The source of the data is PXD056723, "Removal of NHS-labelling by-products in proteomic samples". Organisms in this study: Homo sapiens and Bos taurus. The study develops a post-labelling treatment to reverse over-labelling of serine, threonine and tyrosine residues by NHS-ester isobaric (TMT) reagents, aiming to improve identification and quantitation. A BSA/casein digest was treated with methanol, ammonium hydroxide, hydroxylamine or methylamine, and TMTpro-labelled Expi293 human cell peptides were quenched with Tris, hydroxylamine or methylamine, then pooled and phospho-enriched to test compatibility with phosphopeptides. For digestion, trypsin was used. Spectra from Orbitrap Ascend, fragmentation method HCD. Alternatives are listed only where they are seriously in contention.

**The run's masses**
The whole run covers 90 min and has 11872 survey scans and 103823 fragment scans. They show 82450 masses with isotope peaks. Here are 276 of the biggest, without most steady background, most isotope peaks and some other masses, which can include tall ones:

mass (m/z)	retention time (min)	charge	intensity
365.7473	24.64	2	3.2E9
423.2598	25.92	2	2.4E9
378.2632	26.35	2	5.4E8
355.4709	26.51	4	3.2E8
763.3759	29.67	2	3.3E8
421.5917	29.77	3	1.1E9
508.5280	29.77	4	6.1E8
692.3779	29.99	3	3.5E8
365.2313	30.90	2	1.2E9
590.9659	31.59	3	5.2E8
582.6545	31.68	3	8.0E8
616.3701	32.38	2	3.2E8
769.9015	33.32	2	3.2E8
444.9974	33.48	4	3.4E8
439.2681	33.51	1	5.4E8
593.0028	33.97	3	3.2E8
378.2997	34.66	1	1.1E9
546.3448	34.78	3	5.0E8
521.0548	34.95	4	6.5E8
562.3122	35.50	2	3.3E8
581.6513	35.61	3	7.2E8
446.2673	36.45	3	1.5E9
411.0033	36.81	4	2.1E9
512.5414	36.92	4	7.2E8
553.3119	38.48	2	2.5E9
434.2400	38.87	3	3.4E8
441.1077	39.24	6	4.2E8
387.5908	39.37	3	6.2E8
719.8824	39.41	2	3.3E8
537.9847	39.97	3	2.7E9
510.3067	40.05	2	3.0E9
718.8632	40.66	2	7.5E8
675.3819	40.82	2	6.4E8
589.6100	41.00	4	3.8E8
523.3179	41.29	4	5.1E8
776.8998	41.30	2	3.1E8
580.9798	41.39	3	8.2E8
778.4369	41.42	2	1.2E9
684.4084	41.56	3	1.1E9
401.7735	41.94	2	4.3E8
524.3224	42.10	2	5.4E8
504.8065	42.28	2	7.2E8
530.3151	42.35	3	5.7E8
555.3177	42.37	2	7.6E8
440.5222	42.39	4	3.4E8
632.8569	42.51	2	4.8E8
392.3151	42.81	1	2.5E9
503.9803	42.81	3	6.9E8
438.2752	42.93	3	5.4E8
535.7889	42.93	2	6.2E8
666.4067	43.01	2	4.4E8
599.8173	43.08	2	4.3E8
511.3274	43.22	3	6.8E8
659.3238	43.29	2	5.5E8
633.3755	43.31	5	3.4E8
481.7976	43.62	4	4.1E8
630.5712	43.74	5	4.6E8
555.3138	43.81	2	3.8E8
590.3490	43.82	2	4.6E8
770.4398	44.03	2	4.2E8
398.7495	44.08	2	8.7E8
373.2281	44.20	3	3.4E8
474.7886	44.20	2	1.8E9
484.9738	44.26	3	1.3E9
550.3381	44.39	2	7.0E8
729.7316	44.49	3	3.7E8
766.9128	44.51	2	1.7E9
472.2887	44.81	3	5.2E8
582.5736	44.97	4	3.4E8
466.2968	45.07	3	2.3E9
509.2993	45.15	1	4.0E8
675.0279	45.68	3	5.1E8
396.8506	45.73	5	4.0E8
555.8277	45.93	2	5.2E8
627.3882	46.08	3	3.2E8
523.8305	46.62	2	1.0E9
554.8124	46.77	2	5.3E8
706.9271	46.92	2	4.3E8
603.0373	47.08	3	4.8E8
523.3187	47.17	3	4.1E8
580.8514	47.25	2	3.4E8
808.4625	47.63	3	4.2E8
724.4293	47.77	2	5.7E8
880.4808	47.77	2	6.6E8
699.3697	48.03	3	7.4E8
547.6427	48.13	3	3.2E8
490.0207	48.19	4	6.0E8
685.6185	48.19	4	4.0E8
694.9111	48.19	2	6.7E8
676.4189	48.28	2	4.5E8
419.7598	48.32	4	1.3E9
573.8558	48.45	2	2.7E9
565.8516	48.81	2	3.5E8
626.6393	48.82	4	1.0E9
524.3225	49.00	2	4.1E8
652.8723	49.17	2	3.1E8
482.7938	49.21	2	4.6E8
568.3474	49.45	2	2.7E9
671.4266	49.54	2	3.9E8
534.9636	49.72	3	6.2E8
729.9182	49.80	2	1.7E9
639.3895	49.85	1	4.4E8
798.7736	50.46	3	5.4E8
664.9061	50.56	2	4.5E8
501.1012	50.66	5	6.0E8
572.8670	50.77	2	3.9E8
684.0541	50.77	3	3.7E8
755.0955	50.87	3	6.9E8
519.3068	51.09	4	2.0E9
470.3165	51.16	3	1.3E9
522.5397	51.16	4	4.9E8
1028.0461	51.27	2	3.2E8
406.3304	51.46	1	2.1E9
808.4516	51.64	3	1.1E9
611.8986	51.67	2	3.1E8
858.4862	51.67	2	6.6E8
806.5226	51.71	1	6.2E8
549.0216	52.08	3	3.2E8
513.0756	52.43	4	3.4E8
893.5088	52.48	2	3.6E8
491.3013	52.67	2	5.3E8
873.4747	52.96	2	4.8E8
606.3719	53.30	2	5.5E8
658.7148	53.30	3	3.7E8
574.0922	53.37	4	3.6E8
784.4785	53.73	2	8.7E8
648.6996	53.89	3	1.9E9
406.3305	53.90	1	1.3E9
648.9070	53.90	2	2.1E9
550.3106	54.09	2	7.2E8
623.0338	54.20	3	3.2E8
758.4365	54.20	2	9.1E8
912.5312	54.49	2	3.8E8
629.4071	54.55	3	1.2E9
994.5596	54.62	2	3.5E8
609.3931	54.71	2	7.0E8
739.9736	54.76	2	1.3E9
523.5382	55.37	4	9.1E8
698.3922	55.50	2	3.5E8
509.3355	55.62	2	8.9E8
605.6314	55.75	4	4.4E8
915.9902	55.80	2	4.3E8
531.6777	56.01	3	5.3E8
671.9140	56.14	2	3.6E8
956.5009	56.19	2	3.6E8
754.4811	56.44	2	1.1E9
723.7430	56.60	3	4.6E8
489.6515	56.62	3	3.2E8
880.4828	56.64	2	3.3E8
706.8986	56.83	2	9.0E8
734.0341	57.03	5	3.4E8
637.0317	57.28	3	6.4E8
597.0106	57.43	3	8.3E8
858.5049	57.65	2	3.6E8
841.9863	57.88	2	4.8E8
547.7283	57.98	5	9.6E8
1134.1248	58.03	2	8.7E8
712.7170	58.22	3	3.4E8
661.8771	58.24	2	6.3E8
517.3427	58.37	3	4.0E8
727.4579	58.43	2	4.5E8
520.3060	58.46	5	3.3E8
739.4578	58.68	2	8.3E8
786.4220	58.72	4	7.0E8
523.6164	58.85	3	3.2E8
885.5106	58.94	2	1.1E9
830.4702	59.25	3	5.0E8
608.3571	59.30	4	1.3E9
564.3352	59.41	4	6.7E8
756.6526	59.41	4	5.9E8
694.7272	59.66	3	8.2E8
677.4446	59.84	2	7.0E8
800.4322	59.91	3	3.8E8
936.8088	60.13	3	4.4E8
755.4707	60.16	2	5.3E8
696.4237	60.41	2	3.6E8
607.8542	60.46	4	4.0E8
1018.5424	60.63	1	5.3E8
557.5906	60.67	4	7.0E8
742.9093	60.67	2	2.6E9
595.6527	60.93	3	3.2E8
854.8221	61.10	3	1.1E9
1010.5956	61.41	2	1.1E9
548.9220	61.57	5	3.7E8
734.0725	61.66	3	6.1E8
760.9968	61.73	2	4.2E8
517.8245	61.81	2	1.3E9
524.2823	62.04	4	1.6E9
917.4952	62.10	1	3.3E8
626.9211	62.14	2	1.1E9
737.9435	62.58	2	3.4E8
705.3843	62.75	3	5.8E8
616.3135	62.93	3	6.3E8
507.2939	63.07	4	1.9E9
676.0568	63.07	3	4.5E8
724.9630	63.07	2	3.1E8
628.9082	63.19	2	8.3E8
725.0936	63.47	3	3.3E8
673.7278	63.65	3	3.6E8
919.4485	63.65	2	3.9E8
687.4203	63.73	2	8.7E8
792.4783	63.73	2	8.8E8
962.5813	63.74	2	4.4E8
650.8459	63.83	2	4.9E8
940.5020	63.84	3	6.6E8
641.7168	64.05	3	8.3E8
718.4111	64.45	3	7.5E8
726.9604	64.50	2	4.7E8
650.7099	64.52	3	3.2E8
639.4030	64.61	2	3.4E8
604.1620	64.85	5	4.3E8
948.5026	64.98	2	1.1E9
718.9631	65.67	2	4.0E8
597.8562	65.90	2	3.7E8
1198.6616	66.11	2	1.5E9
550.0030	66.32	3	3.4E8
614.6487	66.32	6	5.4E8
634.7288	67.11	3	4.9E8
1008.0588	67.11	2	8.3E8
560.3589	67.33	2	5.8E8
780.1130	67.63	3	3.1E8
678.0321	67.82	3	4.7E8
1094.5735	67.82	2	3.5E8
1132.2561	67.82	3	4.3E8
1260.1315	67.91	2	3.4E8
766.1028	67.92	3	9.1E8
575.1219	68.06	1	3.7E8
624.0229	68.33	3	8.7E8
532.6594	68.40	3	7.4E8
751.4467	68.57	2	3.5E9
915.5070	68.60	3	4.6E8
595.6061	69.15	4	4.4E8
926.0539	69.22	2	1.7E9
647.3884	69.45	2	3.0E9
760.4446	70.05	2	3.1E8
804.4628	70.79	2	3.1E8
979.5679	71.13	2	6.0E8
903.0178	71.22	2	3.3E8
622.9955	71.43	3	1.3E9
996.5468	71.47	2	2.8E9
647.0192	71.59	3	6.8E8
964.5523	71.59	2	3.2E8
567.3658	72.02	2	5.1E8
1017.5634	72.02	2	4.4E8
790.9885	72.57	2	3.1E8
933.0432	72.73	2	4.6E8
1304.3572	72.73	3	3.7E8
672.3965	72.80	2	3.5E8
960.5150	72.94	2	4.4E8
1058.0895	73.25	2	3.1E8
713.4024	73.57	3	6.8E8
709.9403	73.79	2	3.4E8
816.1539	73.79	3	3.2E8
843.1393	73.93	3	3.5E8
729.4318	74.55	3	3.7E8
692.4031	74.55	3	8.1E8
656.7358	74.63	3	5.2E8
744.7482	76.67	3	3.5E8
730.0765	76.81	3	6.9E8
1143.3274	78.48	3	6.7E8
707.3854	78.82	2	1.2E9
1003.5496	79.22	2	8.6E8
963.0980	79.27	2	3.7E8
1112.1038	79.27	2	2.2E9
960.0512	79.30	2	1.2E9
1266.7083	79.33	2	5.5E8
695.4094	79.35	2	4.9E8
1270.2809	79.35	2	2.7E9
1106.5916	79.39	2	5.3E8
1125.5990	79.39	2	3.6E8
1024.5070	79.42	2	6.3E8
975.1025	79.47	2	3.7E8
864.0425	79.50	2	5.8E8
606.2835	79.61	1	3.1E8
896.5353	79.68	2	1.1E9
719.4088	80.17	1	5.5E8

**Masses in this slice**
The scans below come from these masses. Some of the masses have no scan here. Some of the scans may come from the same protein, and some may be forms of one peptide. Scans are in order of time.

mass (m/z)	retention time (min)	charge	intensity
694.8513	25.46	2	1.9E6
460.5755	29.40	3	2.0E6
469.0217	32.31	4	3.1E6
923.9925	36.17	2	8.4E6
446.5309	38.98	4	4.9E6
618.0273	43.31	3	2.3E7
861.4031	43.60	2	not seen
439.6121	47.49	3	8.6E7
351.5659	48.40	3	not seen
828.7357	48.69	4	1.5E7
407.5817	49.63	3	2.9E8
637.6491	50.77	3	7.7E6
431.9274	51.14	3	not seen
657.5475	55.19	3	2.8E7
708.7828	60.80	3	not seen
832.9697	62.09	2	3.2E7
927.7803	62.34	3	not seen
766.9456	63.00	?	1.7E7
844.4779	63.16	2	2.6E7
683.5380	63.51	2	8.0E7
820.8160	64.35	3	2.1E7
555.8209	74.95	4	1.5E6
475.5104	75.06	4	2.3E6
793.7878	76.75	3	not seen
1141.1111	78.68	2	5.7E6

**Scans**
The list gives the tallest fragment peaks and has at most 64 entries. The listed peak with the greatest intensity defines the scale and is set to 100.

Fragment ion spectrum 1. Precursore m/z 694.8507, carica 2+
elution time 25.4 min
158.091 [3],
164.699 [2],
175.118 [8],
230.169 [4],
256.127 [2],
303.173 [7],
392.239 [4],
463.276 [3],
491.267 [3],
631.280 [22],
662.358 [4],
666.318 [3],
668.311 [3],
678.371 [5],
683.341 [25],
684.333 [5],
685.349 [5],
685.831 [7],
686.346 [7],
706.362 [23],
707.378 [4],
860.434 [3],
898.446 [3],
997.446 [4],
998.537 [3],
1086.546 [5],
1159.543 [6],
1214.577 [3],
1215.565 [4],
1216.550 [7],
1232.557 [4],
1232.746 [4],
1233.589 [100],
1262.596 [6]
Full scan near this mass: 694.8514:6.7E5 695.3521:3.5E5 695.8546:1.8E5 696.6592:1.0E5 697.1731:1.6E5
Fragment assignments:
  175.118 y1 +R
  303.173 y3 +AG
  683.341 y7
  997.446 y11
  392.239 b1 +[+304.2071]-S
  463.276 b2 +A
  706.362 b5 +GGE
  860.434 b7 +PG
  1086.546 b9 +PE
  1214.577 b11 +AG
  158.091 y1-NH3
  666.318 y7-NH3
  678.371 a5
  686.346 precursor-NH3 2+
Call: [+304.2071]-SAGGEPGPEAGR
Posterior probability: 90%
Next best: -
Source protein: Protein Wiz (WIZ, O95785)

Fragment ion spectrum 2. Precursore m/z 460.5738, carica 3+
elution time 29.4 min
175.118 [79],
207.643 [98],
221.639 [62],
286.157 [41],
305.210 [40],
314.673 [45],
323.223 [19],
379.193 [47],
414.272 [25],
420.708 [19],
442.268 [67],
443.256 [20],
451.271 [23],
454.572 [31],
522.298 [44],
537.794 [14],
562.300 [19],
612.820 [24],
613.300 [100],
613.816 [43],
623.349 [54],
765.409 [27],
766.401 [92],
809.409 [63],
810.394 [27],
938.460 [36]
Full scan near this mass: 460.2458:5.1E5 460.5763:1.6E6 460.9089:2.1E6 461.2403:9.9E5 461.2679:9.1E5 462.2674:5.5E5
Fragment assignments:
  175.118 y1 +R
  451.271 y3 +YI
  522.298 y4 +A
  623.349 y5 +T
  809.409 y7 +GE
  938.460 y8 +E
  442.268 b1 +[+304.2071]-H
  221.639 b1 2+
  286.157 b2 2+ +E
  314.673 b3 2+ +G
  379.193 b4 2+ +E
  420.708 b5-H2O 2+
  414.272 a1
  454.572 precursor-H2O 3+
  305.210 tag ion
Call: [+304.2071]-HEGETAYIR
Posterior probability: 99%
Next best: -
Source protein: Serine/arginine-rich splicing factor 1 (SRSF1, Q07955)

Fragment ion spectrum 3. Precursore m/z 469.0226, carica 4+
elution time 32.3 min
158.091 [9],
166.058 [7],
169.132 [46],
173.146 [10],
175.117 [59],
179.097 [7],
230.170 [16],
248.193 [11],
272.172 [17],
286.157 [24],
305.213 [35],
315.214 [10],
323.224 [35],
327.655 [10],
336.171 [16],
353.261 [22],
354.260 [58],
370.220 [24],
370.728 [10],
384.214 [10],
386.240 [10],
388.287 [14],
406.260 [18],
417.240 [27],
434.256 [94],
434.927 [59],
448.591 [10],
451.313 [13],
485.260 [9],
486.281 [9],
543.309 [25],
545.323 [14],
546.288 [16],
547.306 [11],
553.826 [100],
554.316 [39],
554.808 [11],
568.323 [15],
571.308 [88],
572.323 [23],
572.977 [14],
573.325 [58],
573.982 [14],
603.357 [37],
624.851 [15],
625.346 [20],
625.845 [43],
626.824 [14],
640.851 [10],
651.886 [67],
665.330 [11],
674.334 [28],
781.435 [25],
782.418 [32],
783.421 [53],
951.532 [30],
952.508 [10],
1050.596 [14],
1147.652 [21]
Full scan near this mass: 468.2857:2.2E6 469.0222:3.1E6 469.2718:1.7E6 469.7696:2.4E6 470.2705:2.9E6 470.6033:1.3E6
Fragment assignments:
  175.117 y1 +R
  417.240 y3 +LE
  546.288 y4 +E
  674.334 y5 +Q
  553.826 y6 2+ +K[+304.2071]
  603.357 y7 2+ +V
  651.886 y8 2+ +P
  434.927 y8 3+
  434.256 b1 +[+304.2071]-E
  571.308 b2 +H
  286.157 b2 2+
  384.214 b4 2+ +PV
  486.281 b7 3+ +K[+304.2071]QE
  158.091 y1-NH3
  545.323 y6-NH3 2+
  406.260 a1
  543.309 a2
  305.213 tag ion
Call: [+304.2071]-EHPVK[+304.2071]QELER
Posterior probability: 99%
Next best: -
Source protein: Nuclear nucleic acid-binding protein C1D (C1D, Q13901)

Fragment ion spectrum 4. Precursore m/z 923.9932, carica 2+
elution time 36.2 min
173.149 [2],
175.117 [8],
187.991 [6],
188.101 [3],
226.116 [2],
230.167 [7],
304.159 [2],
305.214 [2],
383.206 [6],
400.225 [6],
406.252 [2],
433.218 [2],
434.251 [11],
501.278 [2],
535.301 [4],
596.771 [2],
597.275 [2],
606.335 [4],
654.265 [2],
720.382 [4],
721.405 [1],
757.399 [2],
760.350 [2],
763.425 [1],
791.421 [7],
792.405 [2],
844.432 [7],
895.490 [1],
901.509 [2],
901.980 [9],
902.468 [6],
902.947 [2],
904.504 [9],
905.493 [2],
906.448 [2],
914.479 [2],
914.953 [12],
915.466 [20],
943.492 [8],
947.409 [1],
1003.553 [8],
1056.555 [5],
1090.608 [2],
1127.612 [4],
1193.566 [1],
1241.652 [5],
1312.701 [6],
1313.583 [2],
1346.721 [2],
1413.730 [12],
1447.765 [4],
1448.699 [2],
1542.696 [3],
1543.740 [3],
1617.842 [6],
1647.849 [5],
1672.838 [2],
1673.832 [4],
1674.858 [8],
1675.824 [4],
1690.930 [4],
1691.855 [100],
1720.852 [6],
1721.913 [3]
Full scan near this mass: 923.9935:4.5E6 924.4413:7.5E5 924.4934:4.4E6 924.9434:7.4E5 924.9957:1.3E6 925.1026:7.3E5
Fragment assignments:
  175.117 y1 +R
  400.225 y3 +PQ
  501.278 y4 +T
  757.399 y6 +QQ
  844.432 y7 +S
  943.492 y8 +V
  1127.612 y10 +AI
  1241.652 y11 +N
  1312.701 y12 +A
  1413.730 y13 +T
  434.251 b1 +[+304.2071]-E
  535.301 b2 +T
  606.335 b3 +A
  720.382 b4 +N
  791.421 b5 +A
  904.504 b6 +I
  1090.608 b8 +VS
  1346.721 b10 +QQ
  1447.765 b11 +T
  383.206 y3-NH3
  763.425 a5
  305.214 tag ion
Call: [+304.2071]-ETANAIVSQQTPQR
Posterior probability: 99%
Next best: -
Source protein: Replication factor C subunit 3 (RFC3, P40938)

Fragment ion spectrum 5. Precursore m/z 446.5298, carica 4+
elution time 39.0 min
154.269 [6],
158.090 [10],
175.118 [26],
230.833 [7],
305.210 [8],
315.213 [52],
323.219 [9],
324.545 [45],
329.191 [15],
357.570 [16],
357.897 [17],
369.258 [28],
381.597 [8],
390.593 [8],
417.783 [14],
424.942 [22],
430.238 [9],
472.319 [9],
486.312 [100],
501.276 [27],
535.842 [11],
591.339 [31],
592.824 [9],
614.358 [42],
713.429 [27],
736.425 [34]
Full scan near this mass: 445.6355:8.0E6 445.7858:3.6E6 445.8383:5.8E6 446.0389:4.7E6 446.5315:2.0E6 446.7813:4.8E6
Fragment assignments:
  175.118 y1 +R
  329.191 y3 +PG
  430.238 y4 +T
  501.276 y5 +A
  614.358 y6 +I
  713.429 y7 +V
  369.258 b1 2+ +[+304.2071]-K[+304.2071]
  417.783 b2 2+ +P
  486.312 b3 2+ +H
  324.545 b3 3+
  535.842 b4 2+ +V
  357.570 b4 3+
  390.593 b5 3+ +V
  158.090 y1-NH3
  305.210 tag ion
Call: [+304.2071]-K[+304.2071]PHVVIATPGR
Posterior probability: 99%
Next best: -
Source protein: Probable ATP-dependent RNA helicase DDX49 (DDX49, Q9Y6V7)

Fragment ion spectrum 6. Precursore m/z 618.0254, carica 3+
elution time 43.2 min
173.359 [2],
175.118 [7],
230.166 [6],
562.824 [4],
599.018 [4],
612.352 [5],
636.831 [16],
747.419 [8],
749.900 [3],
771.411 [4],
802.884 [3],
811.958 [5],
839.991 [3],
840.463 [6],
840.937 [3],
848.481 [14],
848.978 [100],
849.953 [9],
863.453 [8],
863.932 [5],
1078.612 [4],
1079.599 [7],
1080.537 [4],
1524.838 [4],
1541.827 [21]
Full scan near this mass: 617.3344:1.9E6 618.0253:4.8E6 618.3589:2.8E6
Fragment assignments: nothing assigned
Call: not identified

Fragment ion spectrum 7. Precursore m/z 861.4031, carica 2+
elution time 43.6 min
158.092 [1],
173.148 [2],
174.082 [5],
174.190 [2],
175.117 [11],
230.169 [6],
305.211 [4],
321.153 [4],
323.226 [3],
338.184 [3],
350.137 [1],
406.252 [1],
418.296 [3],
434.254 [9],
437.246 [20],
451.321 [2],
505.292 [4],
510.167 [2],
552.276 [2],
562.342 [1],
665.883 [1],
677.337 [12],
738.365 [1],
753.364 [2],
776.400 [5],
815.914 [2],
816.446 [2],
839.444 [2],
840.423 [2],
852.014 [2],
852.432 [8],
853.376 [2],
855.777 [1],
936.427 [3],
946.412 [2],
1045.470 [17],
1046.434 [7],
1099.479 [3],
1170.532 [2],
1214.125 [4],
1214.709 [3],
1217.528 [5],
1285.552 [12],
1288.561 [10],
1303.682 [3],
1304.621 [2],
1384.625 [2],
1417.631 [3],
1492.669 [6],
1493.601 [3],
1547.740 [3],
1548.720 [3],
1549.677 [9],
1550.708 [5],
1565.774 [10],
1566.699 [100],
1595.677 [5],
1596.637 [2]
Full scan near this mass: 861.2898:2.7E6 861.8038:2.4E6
Fragment assignments:
  175.117 y1 +R
  338.184 y2 +Y
  437.246 y3 +V
  552.276 y4 +D
  946.412 y7 +C[+57.0215]YA
  1045.470 y8 +V
  1217.528 y10 +GD
  1288.561 y11 +A
  434.254 b1 +[+304.2071]-E
  505.292 b2 +A
  677.337 b4 +GD
  776.400 b5 +V
  936.427 b6 +C[+57.0215]
  1099.479 b7 +Y
  1170.532 b8 +A
  1285.552 b9 +D
  1384.625 b10 +V
  158.092 y1-NH3
  321.153 y2-NH3
  406.252 a1
  305.211 tag ion
Call: [+304.2071]-EAGDVC[+57.0215]YADVYR
Posterior probability: 99%
Next best: -
Source protein: Serine/arginine-rich splicing factor 1 (SRSF1, Q07955)

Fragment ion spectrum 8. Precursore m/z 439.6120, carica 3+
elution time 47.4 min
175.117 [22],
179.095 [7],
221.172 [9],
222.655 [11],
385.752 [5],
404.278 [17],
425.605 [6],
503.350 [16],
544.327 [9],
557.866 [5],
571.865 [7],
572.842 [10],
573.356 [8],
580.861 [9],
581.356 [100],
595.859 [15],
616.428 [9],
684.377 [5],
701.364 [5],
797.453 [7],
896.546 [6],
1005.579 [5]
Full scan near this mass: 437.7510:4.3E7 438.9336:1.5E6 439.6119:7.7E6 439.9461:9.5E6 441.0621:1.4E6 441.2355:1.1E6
Fragment assignments:
  175.117 y1 +R
  222.655 y3 2+ +LR
  573.356 y4 +E
  404.278 b1 +[+304.2071]-V
  503.350 b2 +V
  616.428 b3 +L
  571.865 b7 2+
  684.377 y5-NH3
  797.453 y6-NH3
  896.546 y7-NH3
Call: [+304.2071]-VVLQELRR
Posterior probability: 99%
Next best: -
Source protein: Ubiquitin-conjugating enzyme E2 variant 2 (UBE2V2, Q15819) (or a close relative)

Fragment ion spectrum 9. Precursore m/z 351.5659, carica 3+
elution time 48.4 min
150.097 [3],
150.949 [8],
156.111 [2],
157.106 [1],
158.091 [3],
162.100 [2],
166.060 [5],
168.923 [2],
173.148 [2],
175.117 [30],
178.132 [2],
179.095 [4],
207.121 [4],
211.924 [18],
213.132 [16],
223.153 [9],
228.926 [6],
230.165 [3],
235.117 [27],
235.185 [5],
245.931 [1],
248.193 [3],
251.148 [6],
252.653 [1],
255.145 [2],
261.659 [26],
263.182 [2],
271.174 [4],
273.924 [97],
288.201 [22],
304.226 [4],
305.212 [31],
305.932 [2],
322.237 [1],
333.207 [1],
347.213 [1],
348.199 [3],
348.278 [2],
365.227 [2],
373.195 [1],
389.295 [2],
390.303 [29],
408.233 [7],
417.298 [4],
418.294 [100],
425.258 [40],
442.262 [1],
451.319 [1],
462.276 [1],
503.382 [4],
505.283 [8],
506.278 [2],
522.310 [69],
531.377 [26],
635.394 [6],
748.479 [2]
Fragment assignments: nothing assigned
Call: not identified

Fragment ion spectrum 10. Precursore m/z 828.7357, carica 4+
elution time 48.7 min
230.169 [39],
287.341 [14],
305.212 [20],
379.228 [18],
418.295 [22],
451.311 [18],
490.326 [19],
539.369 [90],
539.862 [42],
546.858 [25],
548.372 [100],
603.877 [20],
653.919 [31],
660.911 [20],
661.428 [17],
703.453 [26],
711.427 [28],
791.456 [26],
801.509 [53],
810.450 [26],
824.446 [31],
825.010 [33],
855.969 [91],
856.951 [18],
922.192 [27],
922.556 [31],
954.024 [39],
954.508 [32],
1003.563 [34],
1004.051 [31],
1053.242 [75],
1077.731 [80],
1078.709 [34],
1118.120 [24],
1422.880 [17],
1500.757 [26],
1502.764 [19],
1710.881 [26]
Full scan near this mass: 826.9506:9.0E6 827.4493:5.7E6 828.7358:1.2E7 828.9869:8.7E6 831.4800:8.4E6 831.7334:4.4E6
Fragment assignments:
  548.372 y2 +PK[+304.2071]
  1077.731 y4 +PK[+304.2071]
  539.369 y4 2+
  653.919 y6 2+ +TQ
  703.453 y7 2+ +V
  801.509 y9 2+ +PV
  418.295 b1 +[+304.2071]-I
  490.326 b3 2+ +K[+304.2071]E
  546.858 b4 2+ +L
  660.911 b6 2+ +NN
  711.427 b7 2+ +T
  791.456 b8 2+ +C[+57.0215]
  855.969 b9 2+ +E
  954.024 b11 2+ +PV
  1003.563 b12 2+ +V
  1118.120 b14 2+ +TQ
  922.192 b16 3+ +PK[+304.2071]
  305.212 tag ion
Call: [+304.2071]-IK[+304.2071]ELNNTC[+57.0215]EPVVTQPK[+304.2071]PK[+304.2071]
Posterior probability: 99%
Next best: -
Source protein: Heat shock protein 105 kDa (HSPH1, Q92598)

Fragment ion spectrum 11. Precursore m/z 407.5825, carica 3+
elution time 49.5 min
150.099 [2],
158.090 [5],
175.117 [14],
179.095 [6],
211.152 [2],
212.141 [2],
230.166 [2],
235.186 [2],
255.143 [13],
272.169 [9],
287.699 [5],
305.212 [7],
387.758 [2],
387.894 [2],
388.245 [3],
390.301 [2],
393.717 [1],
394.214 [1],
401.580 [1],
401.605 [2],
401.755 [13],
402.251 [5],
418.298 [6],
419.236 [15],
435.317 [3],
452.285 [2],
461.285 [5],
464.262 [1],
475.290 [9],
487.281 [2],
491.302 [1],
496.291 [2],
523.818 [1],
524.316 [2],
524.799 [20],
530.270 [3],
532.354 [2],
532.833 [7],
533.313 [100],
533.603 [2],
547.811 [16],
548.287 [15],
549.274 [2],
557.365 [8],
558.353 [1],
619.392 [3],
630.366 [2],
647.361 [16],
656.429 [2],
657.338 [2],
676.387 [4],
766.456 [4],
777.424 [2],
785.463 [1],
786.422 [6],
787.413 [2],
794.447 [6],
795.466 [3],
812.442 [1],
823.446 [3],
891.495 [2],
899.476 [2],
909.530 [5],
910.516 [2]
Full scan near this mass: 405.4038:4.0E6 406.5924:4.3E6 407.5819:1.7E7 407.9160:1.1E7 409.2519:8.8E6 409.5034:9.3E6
Fragment assignments:
  175.117 y1 +R
  272.169 y2 +P
  419.236 y3 +F
  548.287 y4 +E
  647.361 y5 +V
  418.298 b1 +[+304.2071]-L
  287.699 b2 2+ +R
  401.755 b4 2+ +VE
  475.290 b5 2+ +F
  523.818 b6 2+ +P
  158.090 y1-NH3
  255.143 y2-NH3
  530.270 y4-H2O
  786.422 y6-NH3
  393.717 y6-NH3 2+
  557.365 b2-NH3
  656.429 b3-NH3
  785.463 b4-NH3
  390.301 a1
  401.580 precursor-H2O 3+
  305.212 tag ion
Call: [+304.2071]-LRVEFPR
Posterior probability: 99%
Next best: -
Source protein: Serine/arginine-rich splicing factor 1 (SRSF1, Q07955) (or a close relative)

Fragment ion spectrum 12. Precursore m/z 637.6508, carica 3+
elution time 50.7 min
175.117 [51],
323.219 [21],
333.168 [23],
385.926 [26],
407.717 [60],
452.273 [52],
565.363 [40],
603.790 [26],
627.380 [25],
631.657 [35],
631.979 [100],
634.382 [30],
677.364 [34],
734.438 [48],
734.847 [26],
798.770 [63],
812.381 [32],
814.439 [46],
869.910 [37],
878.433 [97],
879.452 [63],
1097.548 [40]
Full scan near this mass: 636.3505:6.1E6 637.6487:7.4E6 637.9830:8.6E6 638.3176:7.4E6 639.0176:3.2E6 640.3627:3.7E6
Fragment assignments:
  175.117 y1 +R
  677.364 y5
  814.439 y6 +H
  407.717 y6 2+
  452.273 b1 +[+304.2071]-F
  565.363 b2 +I
  812.381 b10 2+
  631.657 precursor-H2O 3+
  631.979 precursor-NH3 3+
Call: [+304.2071]-FIC[+57.0215]EQDHQNFLR
Posterior probability: 85%
Next best: -
Source protein: Heat shock protein 105 kDa (HSPH1, Q92598)

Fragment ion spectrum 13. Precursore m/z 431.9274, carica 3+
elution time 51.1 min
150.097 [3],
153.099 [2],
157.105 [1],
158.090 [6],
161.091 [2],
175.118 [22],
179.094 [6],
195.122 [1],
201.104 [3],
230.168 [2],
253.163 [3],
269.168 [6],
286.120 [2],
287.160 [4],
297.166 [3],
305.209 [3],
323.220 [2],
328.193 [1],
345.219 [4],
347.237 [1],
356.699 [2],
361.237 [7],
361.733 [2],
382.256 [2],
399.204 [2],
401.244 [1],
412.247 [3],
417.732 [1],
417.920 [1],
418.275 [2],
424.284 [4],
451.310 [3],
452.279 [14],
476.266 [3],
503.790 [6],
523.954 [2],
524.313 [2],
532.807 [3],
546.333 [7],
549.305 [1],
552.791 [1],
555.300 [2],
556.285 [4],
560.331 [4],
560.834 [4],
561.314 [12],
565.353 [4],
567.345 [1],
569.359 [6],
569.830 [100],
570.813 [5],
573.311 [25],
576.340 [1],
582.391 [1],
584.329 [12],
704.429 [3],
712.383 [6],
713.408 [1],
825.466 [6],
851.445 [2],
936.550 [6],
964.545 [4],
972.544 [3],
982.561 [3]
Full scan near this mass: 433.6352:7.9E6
Fragment assignments:
  175.118 y1 +R
  345.219 y3 +GL
  573.311 y5 +PM
  287.160 y5 2+
  452.279 b1 +[+304.2071]-F
  361.237 b3 2+ +IR
  503.790 b6 2+ +PMG
  560.331 b7 2+ +L
  158.090 y1-NH3
  328.193 y3-NH3
  556.285 y5-NH3
  712.383 y6-NH3
  356.699 y6-NH3 2+
  825.466 y7-NH3
  704.429 b3-NH3
  401.244 b4-NH3 2+
  424.284 a1
  286.120 internal-PMG
  399.204 internal-PMGL
  305.209 tag ion
  560.834 b7 2+ 13C
Call: [+304.2071]-FIRPMGLR
Posterior probability: 99%
Next best: -
Source protein: Ribosome biogenesis protein NSA2 homolog (NSA2, O95478)

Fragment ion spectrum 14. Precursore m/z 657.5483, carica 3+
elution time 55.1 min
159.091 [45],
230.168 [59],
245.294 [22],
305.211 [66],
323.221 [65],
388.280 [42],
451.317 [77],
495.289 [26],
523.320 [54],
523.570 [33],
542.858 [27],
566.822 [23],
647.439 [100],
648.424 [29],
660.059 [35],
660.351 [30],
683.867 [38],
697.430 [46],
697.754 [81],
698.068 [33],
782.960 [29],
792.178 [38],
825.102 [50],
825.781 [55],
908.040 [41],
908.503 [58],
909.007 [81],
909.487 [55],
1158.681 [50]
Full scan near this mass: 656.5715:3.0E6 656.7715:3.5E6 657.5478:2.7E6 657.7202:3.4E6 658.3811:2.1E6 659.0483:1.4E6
Fragment assignments: nothing assigned
Call: no reliable match

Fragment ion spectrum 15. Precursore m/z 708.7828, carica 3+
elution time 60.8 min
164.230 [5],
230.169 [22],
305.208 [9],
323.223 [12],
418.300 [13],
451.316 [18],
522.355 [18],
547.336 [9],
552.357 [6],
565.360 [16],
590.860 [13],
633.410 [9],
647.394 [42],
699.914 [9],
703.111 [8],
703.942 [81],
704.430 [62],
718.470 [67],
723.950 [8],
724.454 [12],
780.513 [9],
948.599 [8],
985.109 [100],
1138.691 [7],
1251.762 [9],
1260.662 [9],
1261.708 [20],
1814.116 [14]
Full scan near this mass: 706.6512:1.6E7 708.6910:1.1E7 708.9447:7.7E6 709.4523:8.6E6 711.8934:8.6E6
Fragment assignments:
  451.316 y1 +K[+304.2071]
  522.355 y2 +A
  718.470 y4 +PV
  418.300 b1 +[+304.2071]-I
  547.336 b4 2+ +NK[+304.2071]E
  590.860 b5 2+ +S
  647.394 b6 2+ +L
  703.942 b7 2+ +L
  703.111 precursor-NH3 3+
Call: [+304.2071]-INK[+304.2071]ESLLPVAK[+304.2071]
Posterior probability: 99%
Next best: -
Source protein: UTP--glucose-1-phosphate uridylyltransferase (UGP2, Q16851)

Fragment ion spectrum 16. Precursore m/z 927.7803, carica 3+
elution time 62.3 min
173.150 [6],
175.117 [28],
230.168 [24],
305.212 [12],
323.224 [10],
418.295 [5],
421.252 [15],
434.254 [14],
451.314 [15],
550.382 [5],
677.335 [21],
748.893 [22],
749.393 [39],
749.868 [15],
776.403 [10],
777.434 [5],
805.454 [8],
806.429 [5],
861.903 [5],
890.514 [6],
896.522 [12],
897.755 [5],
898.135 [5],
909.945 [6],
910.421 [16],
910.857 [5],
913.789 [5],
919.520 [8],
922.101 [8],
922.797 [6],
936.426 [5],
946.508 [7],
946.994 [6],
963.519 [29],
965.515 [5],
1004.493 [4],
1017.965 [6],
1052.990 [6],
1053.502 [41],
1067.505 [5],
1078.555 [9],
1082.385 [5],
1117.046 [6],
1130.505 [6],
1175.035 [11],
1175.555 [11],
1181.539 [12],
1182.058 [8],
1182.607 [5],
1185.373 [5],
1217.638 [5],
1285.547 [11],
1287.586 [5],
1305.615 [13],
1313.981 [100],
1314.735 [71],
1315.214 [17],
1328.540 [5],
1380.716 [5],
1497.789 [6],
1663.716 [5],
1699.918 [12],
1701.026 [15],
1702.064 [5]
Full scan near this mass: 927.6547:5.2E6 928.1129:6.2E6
Against scan 7, the neutral mass is about 1059.53 Da heavier. The peaks in common include that scan's b1, b4, b5, b6, b9 and y1.
Fragment assignments:
  175.117 y1 +R
  421.252 y3 +FV
  805.454 y7
  963.519 y9 +GT
  1078.555 y10 +D
  748.893 y13 2+ +VYR
  1052.990 y18 2+
  434.254 b1 +[+304.2071]-E
  677.335 b4 +AGD
  776.403 b5 +V
  936.426 b6 +C[+57.0215]
  1285.547 b9 +YAD
  946.508 y9-NH3
  1217.638 y11-NH3
  1130.505 y20-NH3 2+
  922.101 precursor-NH3 3+
  305.212 tag ion
  749.393 y13 2+ 13C
Call: [+304.2071]-EAGDVC[+57.0215]YADVYRDGTGVVEFVR
Posterior probability: 90%
Next best: -
Source protein: Serine/arginine-rich splicing factor 1 (SRSF1, Q07955)

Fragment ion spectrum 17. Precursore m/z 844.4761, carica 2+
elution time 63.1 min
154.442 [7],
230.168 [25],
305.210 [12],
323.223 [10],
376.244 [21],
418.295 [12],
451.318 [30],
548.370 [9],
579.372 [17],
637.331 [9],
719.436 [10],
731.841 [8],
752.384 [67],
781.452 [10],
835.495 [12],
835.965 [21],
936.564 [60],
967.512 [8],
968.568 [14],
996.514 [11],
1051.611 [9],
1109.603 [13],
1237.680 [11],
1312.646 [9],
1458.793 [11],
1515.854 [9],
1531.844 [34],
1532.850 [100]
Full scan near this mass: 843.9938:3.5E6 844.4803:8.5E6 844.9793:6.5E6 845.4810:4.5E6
Fragment assignments:
  451.318 y1 +K[+304.2071]
  579.372 y2 +Q
  1051.611 y6
  752.384 b4
  996.514 b6 +PF
  1109.603 b7 +I
  835.495 precursor-H2O 2+
  835.965 precursor-NH3 2+
Call: [+304.2071]-AFNDPFIQK[+304.2071]
Posterior probability: 85%
Next best: -
Source protein: Heat shock protein 105 kDa (HSPH1, Q92598)

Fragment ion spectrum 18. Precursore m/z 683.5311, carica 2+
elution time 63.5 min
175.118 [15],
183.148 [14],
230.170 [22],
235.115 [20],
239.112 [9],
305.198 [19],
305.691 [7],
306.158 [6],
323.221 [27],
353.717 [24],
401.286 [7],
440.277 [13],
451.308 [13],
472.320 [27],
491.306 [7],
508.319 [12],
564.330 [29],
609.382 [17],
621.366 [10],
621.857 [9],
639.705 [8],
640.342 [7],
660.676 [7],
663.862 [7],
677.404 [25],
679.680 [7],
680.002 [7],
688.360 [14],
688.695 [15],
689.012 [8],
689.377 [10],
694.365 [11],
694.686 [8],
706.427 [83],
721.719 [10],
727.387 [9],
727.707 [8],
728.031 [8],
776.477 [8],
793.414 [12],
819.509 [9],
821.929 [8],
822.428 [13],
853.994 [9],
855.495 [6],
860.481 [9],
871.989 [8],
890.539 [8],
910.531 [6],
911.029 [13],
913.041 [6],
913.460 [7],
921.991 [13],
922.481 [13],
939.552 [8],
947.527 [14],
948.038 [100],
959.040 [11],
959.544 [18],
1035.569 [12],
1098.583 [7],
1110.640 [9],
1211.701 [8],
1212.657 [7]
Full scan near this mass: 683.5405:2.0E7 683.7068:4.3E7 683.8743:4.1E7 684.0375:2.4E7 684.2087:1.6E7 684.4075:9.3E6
Fragment assignments: nothing assigned
Call: unknown

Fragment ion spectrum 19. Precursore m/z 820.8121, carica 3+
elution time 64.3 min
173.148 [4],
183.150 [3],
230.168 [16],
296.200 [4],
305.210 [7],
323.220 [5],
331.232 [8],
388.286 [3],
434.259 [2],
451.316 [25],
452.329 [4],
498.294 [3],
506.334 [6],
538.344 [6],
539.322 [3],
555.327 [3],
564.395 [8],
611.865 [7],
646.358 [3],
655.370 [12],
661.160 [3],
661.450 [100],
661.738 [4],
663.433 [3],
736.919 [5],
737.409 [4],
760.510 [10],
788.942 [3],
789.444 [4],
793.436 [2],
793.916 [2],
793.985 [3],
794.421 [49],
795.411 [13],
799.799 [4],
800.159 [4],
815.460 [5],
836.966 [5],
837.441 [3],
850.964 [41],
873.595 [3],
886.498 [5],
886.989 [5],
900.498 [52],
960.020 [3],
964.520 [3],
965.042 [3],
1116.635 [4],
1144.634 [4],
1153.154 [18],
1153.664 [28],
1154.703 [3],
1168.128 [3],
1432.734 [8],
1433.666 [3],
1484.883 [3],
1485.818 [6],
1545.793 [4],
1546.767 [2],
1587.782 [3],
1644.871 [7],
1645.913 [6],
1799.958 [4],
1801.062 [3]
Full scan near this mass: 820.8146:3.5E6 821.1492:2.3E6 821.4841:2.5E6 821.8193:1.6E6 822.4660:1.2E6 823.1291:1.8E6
Fragment assignments:
  451.316 y1 +K[+304.2071]
  564.395 y2 +L
  661.450 y3 +P
  331.232 y3 2+
  760.510 y4 +V
  873.595 y5 +L
  434.259 b1 +[+304.2071]-E
  498.294 b3 2+ +K[+304.2071]E
  555.327 b4 2+ +N
  611.865 b5 2+ +L
  655.370 b6 2+ +S
  736.919 b7 2+ +Y
  794.421 b8 2+ +D
  850.964 b9 2+ +L
  1799.958 b10 +V
  900.498 b10 2+
  788.942 y11-H2O 2+
  789.444 y11-NH3 2+
  305.210 tag ion
Call: [+304.2071]-EK[+304.2071]ENLSYDLVPLK[+304.2071]
Posterior probability: 99%
Next best: -
Source protein: Heat shock protein 105 kDa (HSPH1, Q92598)

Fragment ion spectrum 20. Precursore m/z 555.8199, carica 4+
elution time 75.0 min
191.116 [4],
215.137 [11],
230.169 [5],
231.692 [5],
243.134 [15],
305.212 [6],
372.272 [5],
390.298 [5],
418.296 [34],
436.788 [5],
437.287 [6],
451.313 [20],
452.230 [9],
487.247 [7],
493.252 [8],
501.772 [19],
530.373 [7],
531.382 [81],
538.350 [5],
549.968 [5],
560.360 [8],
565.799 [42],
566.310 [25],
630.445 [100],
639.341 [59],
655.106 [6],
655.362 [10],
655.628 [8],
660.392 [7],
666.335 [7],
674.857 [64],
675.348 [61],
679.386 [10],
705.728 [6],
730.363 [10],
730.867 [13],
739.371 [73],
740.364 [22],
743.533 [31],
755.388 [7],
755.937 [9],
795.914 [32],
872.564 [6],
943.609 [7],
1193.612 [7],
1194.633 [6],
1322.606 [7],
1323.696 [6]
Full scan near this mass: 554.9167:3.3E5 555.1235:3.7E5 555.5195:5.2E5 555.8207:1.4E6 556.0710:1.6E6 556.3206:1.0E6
Fragment assignments:
  451.313 y1 +K[+304.2071]
  739.371 y10 2+
  795.914 y11 2+ +L
  418.296 b1 +[+304.2071]-L
  630.445 b3 +VI
  743.533 b4 +L
  730.363 y10-H2O 2+
  730.867 y10-NH3 2+
  390.298 a1
  305.212 tag ion
Call: [+304.2071]-LVILFSYMAGPLC[+57.0215]K[+304.2071]
Posterior probability: 90%
Next best: -
Source protein: Transmembrane protein 164 (TMEM164, Q5U3C3)

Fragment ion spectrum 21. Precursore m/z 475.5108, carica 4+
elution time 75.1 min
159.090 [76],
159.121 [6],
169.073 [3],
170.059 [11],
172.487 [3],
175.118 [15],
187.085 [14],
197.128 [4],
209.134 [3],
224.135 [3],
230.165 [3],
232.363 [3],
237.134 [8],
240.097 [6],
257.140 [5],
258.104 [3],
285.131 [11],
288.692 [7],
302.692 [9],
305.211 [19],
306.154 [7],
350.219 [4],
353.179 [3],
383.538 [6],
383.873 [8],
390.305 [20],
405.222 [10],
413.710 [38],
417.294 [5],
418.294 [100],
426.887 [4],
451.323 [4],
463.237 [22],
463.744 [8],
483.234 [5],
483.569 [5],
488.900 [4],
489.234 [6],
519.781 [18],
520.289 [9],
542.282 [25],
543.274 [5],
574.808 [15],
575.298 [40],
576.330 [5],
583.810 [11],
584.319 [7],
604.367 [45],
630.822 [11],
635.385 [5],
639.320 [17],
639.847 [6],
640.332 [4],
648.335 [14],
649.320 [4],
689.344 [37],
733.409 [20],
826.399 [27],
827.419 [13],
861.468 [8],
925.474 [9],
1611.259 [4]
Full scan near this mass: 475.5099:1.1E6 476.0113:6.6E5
Fragment assignments:
  175.118 y1 +R
  306.154 y2 +M
  405.222 y3 +V
  542.282 y4 +H
  689.344 y5 +F
  826.399 y6 +H
  413.710 y6 2+
  925.474 y7 +V
  463.237 y7 2+
  519.781 y8 2+ +L
  583.810 y9 2+ +Q
  648.335 y10 2+ +E
  418.294 b1 +[+304.2071]-L
  604.367 b2 +W
  733.409 b3 +E
  861.468 b4 +Q
  575.298 y9-NH3 2+
  639.320 y10-H2O 2+
  390.305 a1
  237.134 internal-VH
  240.097 internal-EQ-H2O
  258.104 internal-EQ
  285.131 internal-HF
  159.090 Imm-W
  305.211 tag ion
Call: [+304.2071]-LWEQLVHFHVMR
Posterior probability: 99%
Next best: -
Source protein: Proteasome assembly chaperone 4 (PSMG4, Q5JS54)

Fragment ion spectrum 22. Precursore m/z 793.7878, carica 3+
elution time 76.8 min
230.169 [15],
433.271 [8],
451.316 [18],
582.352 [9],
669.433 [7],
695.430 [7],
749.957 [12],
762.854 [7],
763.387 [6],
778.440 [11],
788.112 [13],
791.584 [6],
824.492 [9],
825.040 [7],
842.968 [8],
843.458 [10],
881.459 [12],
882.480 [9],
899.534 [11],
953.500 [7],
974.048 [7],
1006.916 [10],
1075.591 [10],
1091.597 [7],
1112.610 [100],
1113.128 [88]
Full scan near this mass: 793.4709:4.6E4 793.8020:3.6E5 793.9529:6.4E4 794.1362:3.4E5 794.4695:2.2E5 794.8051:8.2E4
Fragment assignments:
  451.316 y1 +K[+304.2071]
  582.352 y2 +M
  695.430 y3 +L
  824.492 y4 +E
  749.957 y7 2+ +K[+304.2071]LE
  974.048 y11 2+
  433.271 b1 +[+304.2071]-Q
  881.459 b5
  778.440 b8 2+ +K[+304.2071]LE
  842.968 b9 2+ +E
  788.112 precursor-NH3 3+
Call: [+304.2071]-QAYVDK[+304.2071]LEELMK[+304.2071]
Posterior probability: 99%
Next best: -
Source protein: Heat shock protein 105 kDa (HSPH1, Q92598)

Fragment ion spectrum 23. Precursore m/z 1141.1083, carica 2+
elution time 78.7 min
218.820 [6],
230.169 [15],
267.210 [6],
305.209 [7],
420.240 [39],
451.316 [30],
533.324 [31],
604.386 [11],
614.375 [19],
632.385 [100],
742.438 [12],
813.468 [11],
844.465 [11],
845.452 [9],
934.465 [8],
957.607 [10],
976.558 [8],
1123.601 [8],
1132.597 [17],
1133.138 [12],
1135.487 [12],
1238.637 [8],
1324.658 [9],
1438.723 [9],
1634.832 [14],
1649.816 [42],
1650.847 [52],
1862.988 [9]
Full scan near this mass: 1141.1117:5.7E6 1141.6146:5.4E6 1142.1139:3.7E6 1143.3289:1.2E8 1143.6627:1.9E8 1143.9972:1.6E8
Fragment assignments:
  451.316 y1 +K[+304.2071]
  614.375 y2 +Y
  742.438 y3 +Q
  813.468 y4 +A
  976.558 y5 +Y
  1123.601 y6 +F
  1324.658 y8 +SN
  1649.816 y11 +PDL
  420.240 b1 +[+304.2071]-D
  533.324 b2 +L
  632.385 b3 +V
  844.465 b5 +PD
  1650.847 b12-NH3
  604.386 a3
  1132.597 precursor-NH3 2+
Call: [+304.2071]-DLVPDLSNFYAQYK[+304.2071]
Posterior probability: 99%
Next best: -
Source protein: Succinate dehydrogenase [ubiquinone] iron-sulfur subunit, mitochondrial (SDHB, P21912)

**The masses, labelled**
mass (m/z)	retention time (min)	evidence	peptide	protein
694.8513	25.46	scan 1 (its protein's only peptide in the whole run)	[+304.2071]-SAGGEPGPEAGR	WIZ (rests on one peptide)
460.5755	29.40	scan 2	[+304.2071]-HEGETAYIR	SRSF1
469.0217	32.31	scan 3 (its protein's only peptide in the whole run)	[+304.2071]-EHPVK[+304.2071]QELER	C1D (rests on one peptide)
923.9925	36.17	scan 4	[+304.2071]-ETANAIVSQQTPQR	RFC3
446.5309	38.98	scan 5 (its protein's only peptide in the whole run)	[+304.2071]-K[+304.2071]PHVVIATPGR	DDX49 (rests on one peptide)
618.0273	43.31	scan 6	unknown	-
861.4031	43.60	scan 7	[+304.2071]-EAGDVC[+57.0215]YADVYR	SRSF1
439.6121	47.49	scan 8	[+304.2071]-VVLQELRR	UBE2V2 (or a close relative)
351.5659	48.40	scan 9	unknown	-
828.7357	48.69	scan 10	[+304.2071]-IK[+304.2071]ELNNTC[+57.0215]EPVVTQPK[+304.2071]PK[+304.2071]	HSPH1
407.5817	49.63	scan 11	[+304.2071]-LRVEFPR	SRSF1 (or a close relative)
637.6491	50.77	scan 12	[+304.2071]-FIC[+57.0215]EQDHQNFLR	HSPH1
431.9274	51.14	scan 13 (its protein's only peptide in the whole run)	[+304.2071]-FIRPMGLR	NSA2 (rests on one peptide)
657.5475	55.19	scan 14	unknown	-
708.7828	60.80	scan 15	[+304.2071]-INK[+304.2071]ESLLPVAK[+304.2071]	UGP2
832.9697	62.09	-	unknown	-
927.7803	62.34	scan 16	[+304.2071]-EAGDVC[+57.0215]YADVYRDGTGVVEFVR	SRSF1
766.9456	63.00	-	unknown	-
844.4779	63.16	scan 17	[+304.2071]-AFNDPFIQK[+304.2071]	HSPH1
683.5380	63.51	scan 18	unknown	-
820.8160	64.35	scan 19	[+304.2071]-EK[+304.2071]ENLSYDLVPLK[+304.2071]	HSPH1
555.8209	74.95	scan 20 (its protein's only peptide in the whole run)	[+304.2071]-LVILFSYMAGPLC[+57.0215]K[+304.2071]	TMEM164 (rests on one peptide)
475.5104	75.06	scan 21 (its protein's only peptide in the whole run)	[+304.2071]-LWEQLVHFHVMR	PSMG4 (rests on one peptide)
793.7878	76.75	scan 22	[+304.2071]-QAYVDK[+304.2071]LEELMK[+304.2071]	HSPH1
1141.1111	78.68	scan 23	[+304.2071]-DLVPDLSNFYAQYK[+304.2071]	SDHB

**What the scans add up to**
- Scans 2, 7, 11 and 16: 4 peptides of Serine/arginine-rich splicing factor 1 (SRSF1, Q07955). These scans cover residues 84-90, 143-164 and 183-191 of its 248 residues. 1 of the peptides could also come from a close relative.
- Scans 10, 12, 17, 19 and 22: 5 peptides of Heat shock protein 105 kDa (HSPH1, Q92598). These scans cover residues 74-95, 656-667, 686-697 and 789-806 of its 858 residues.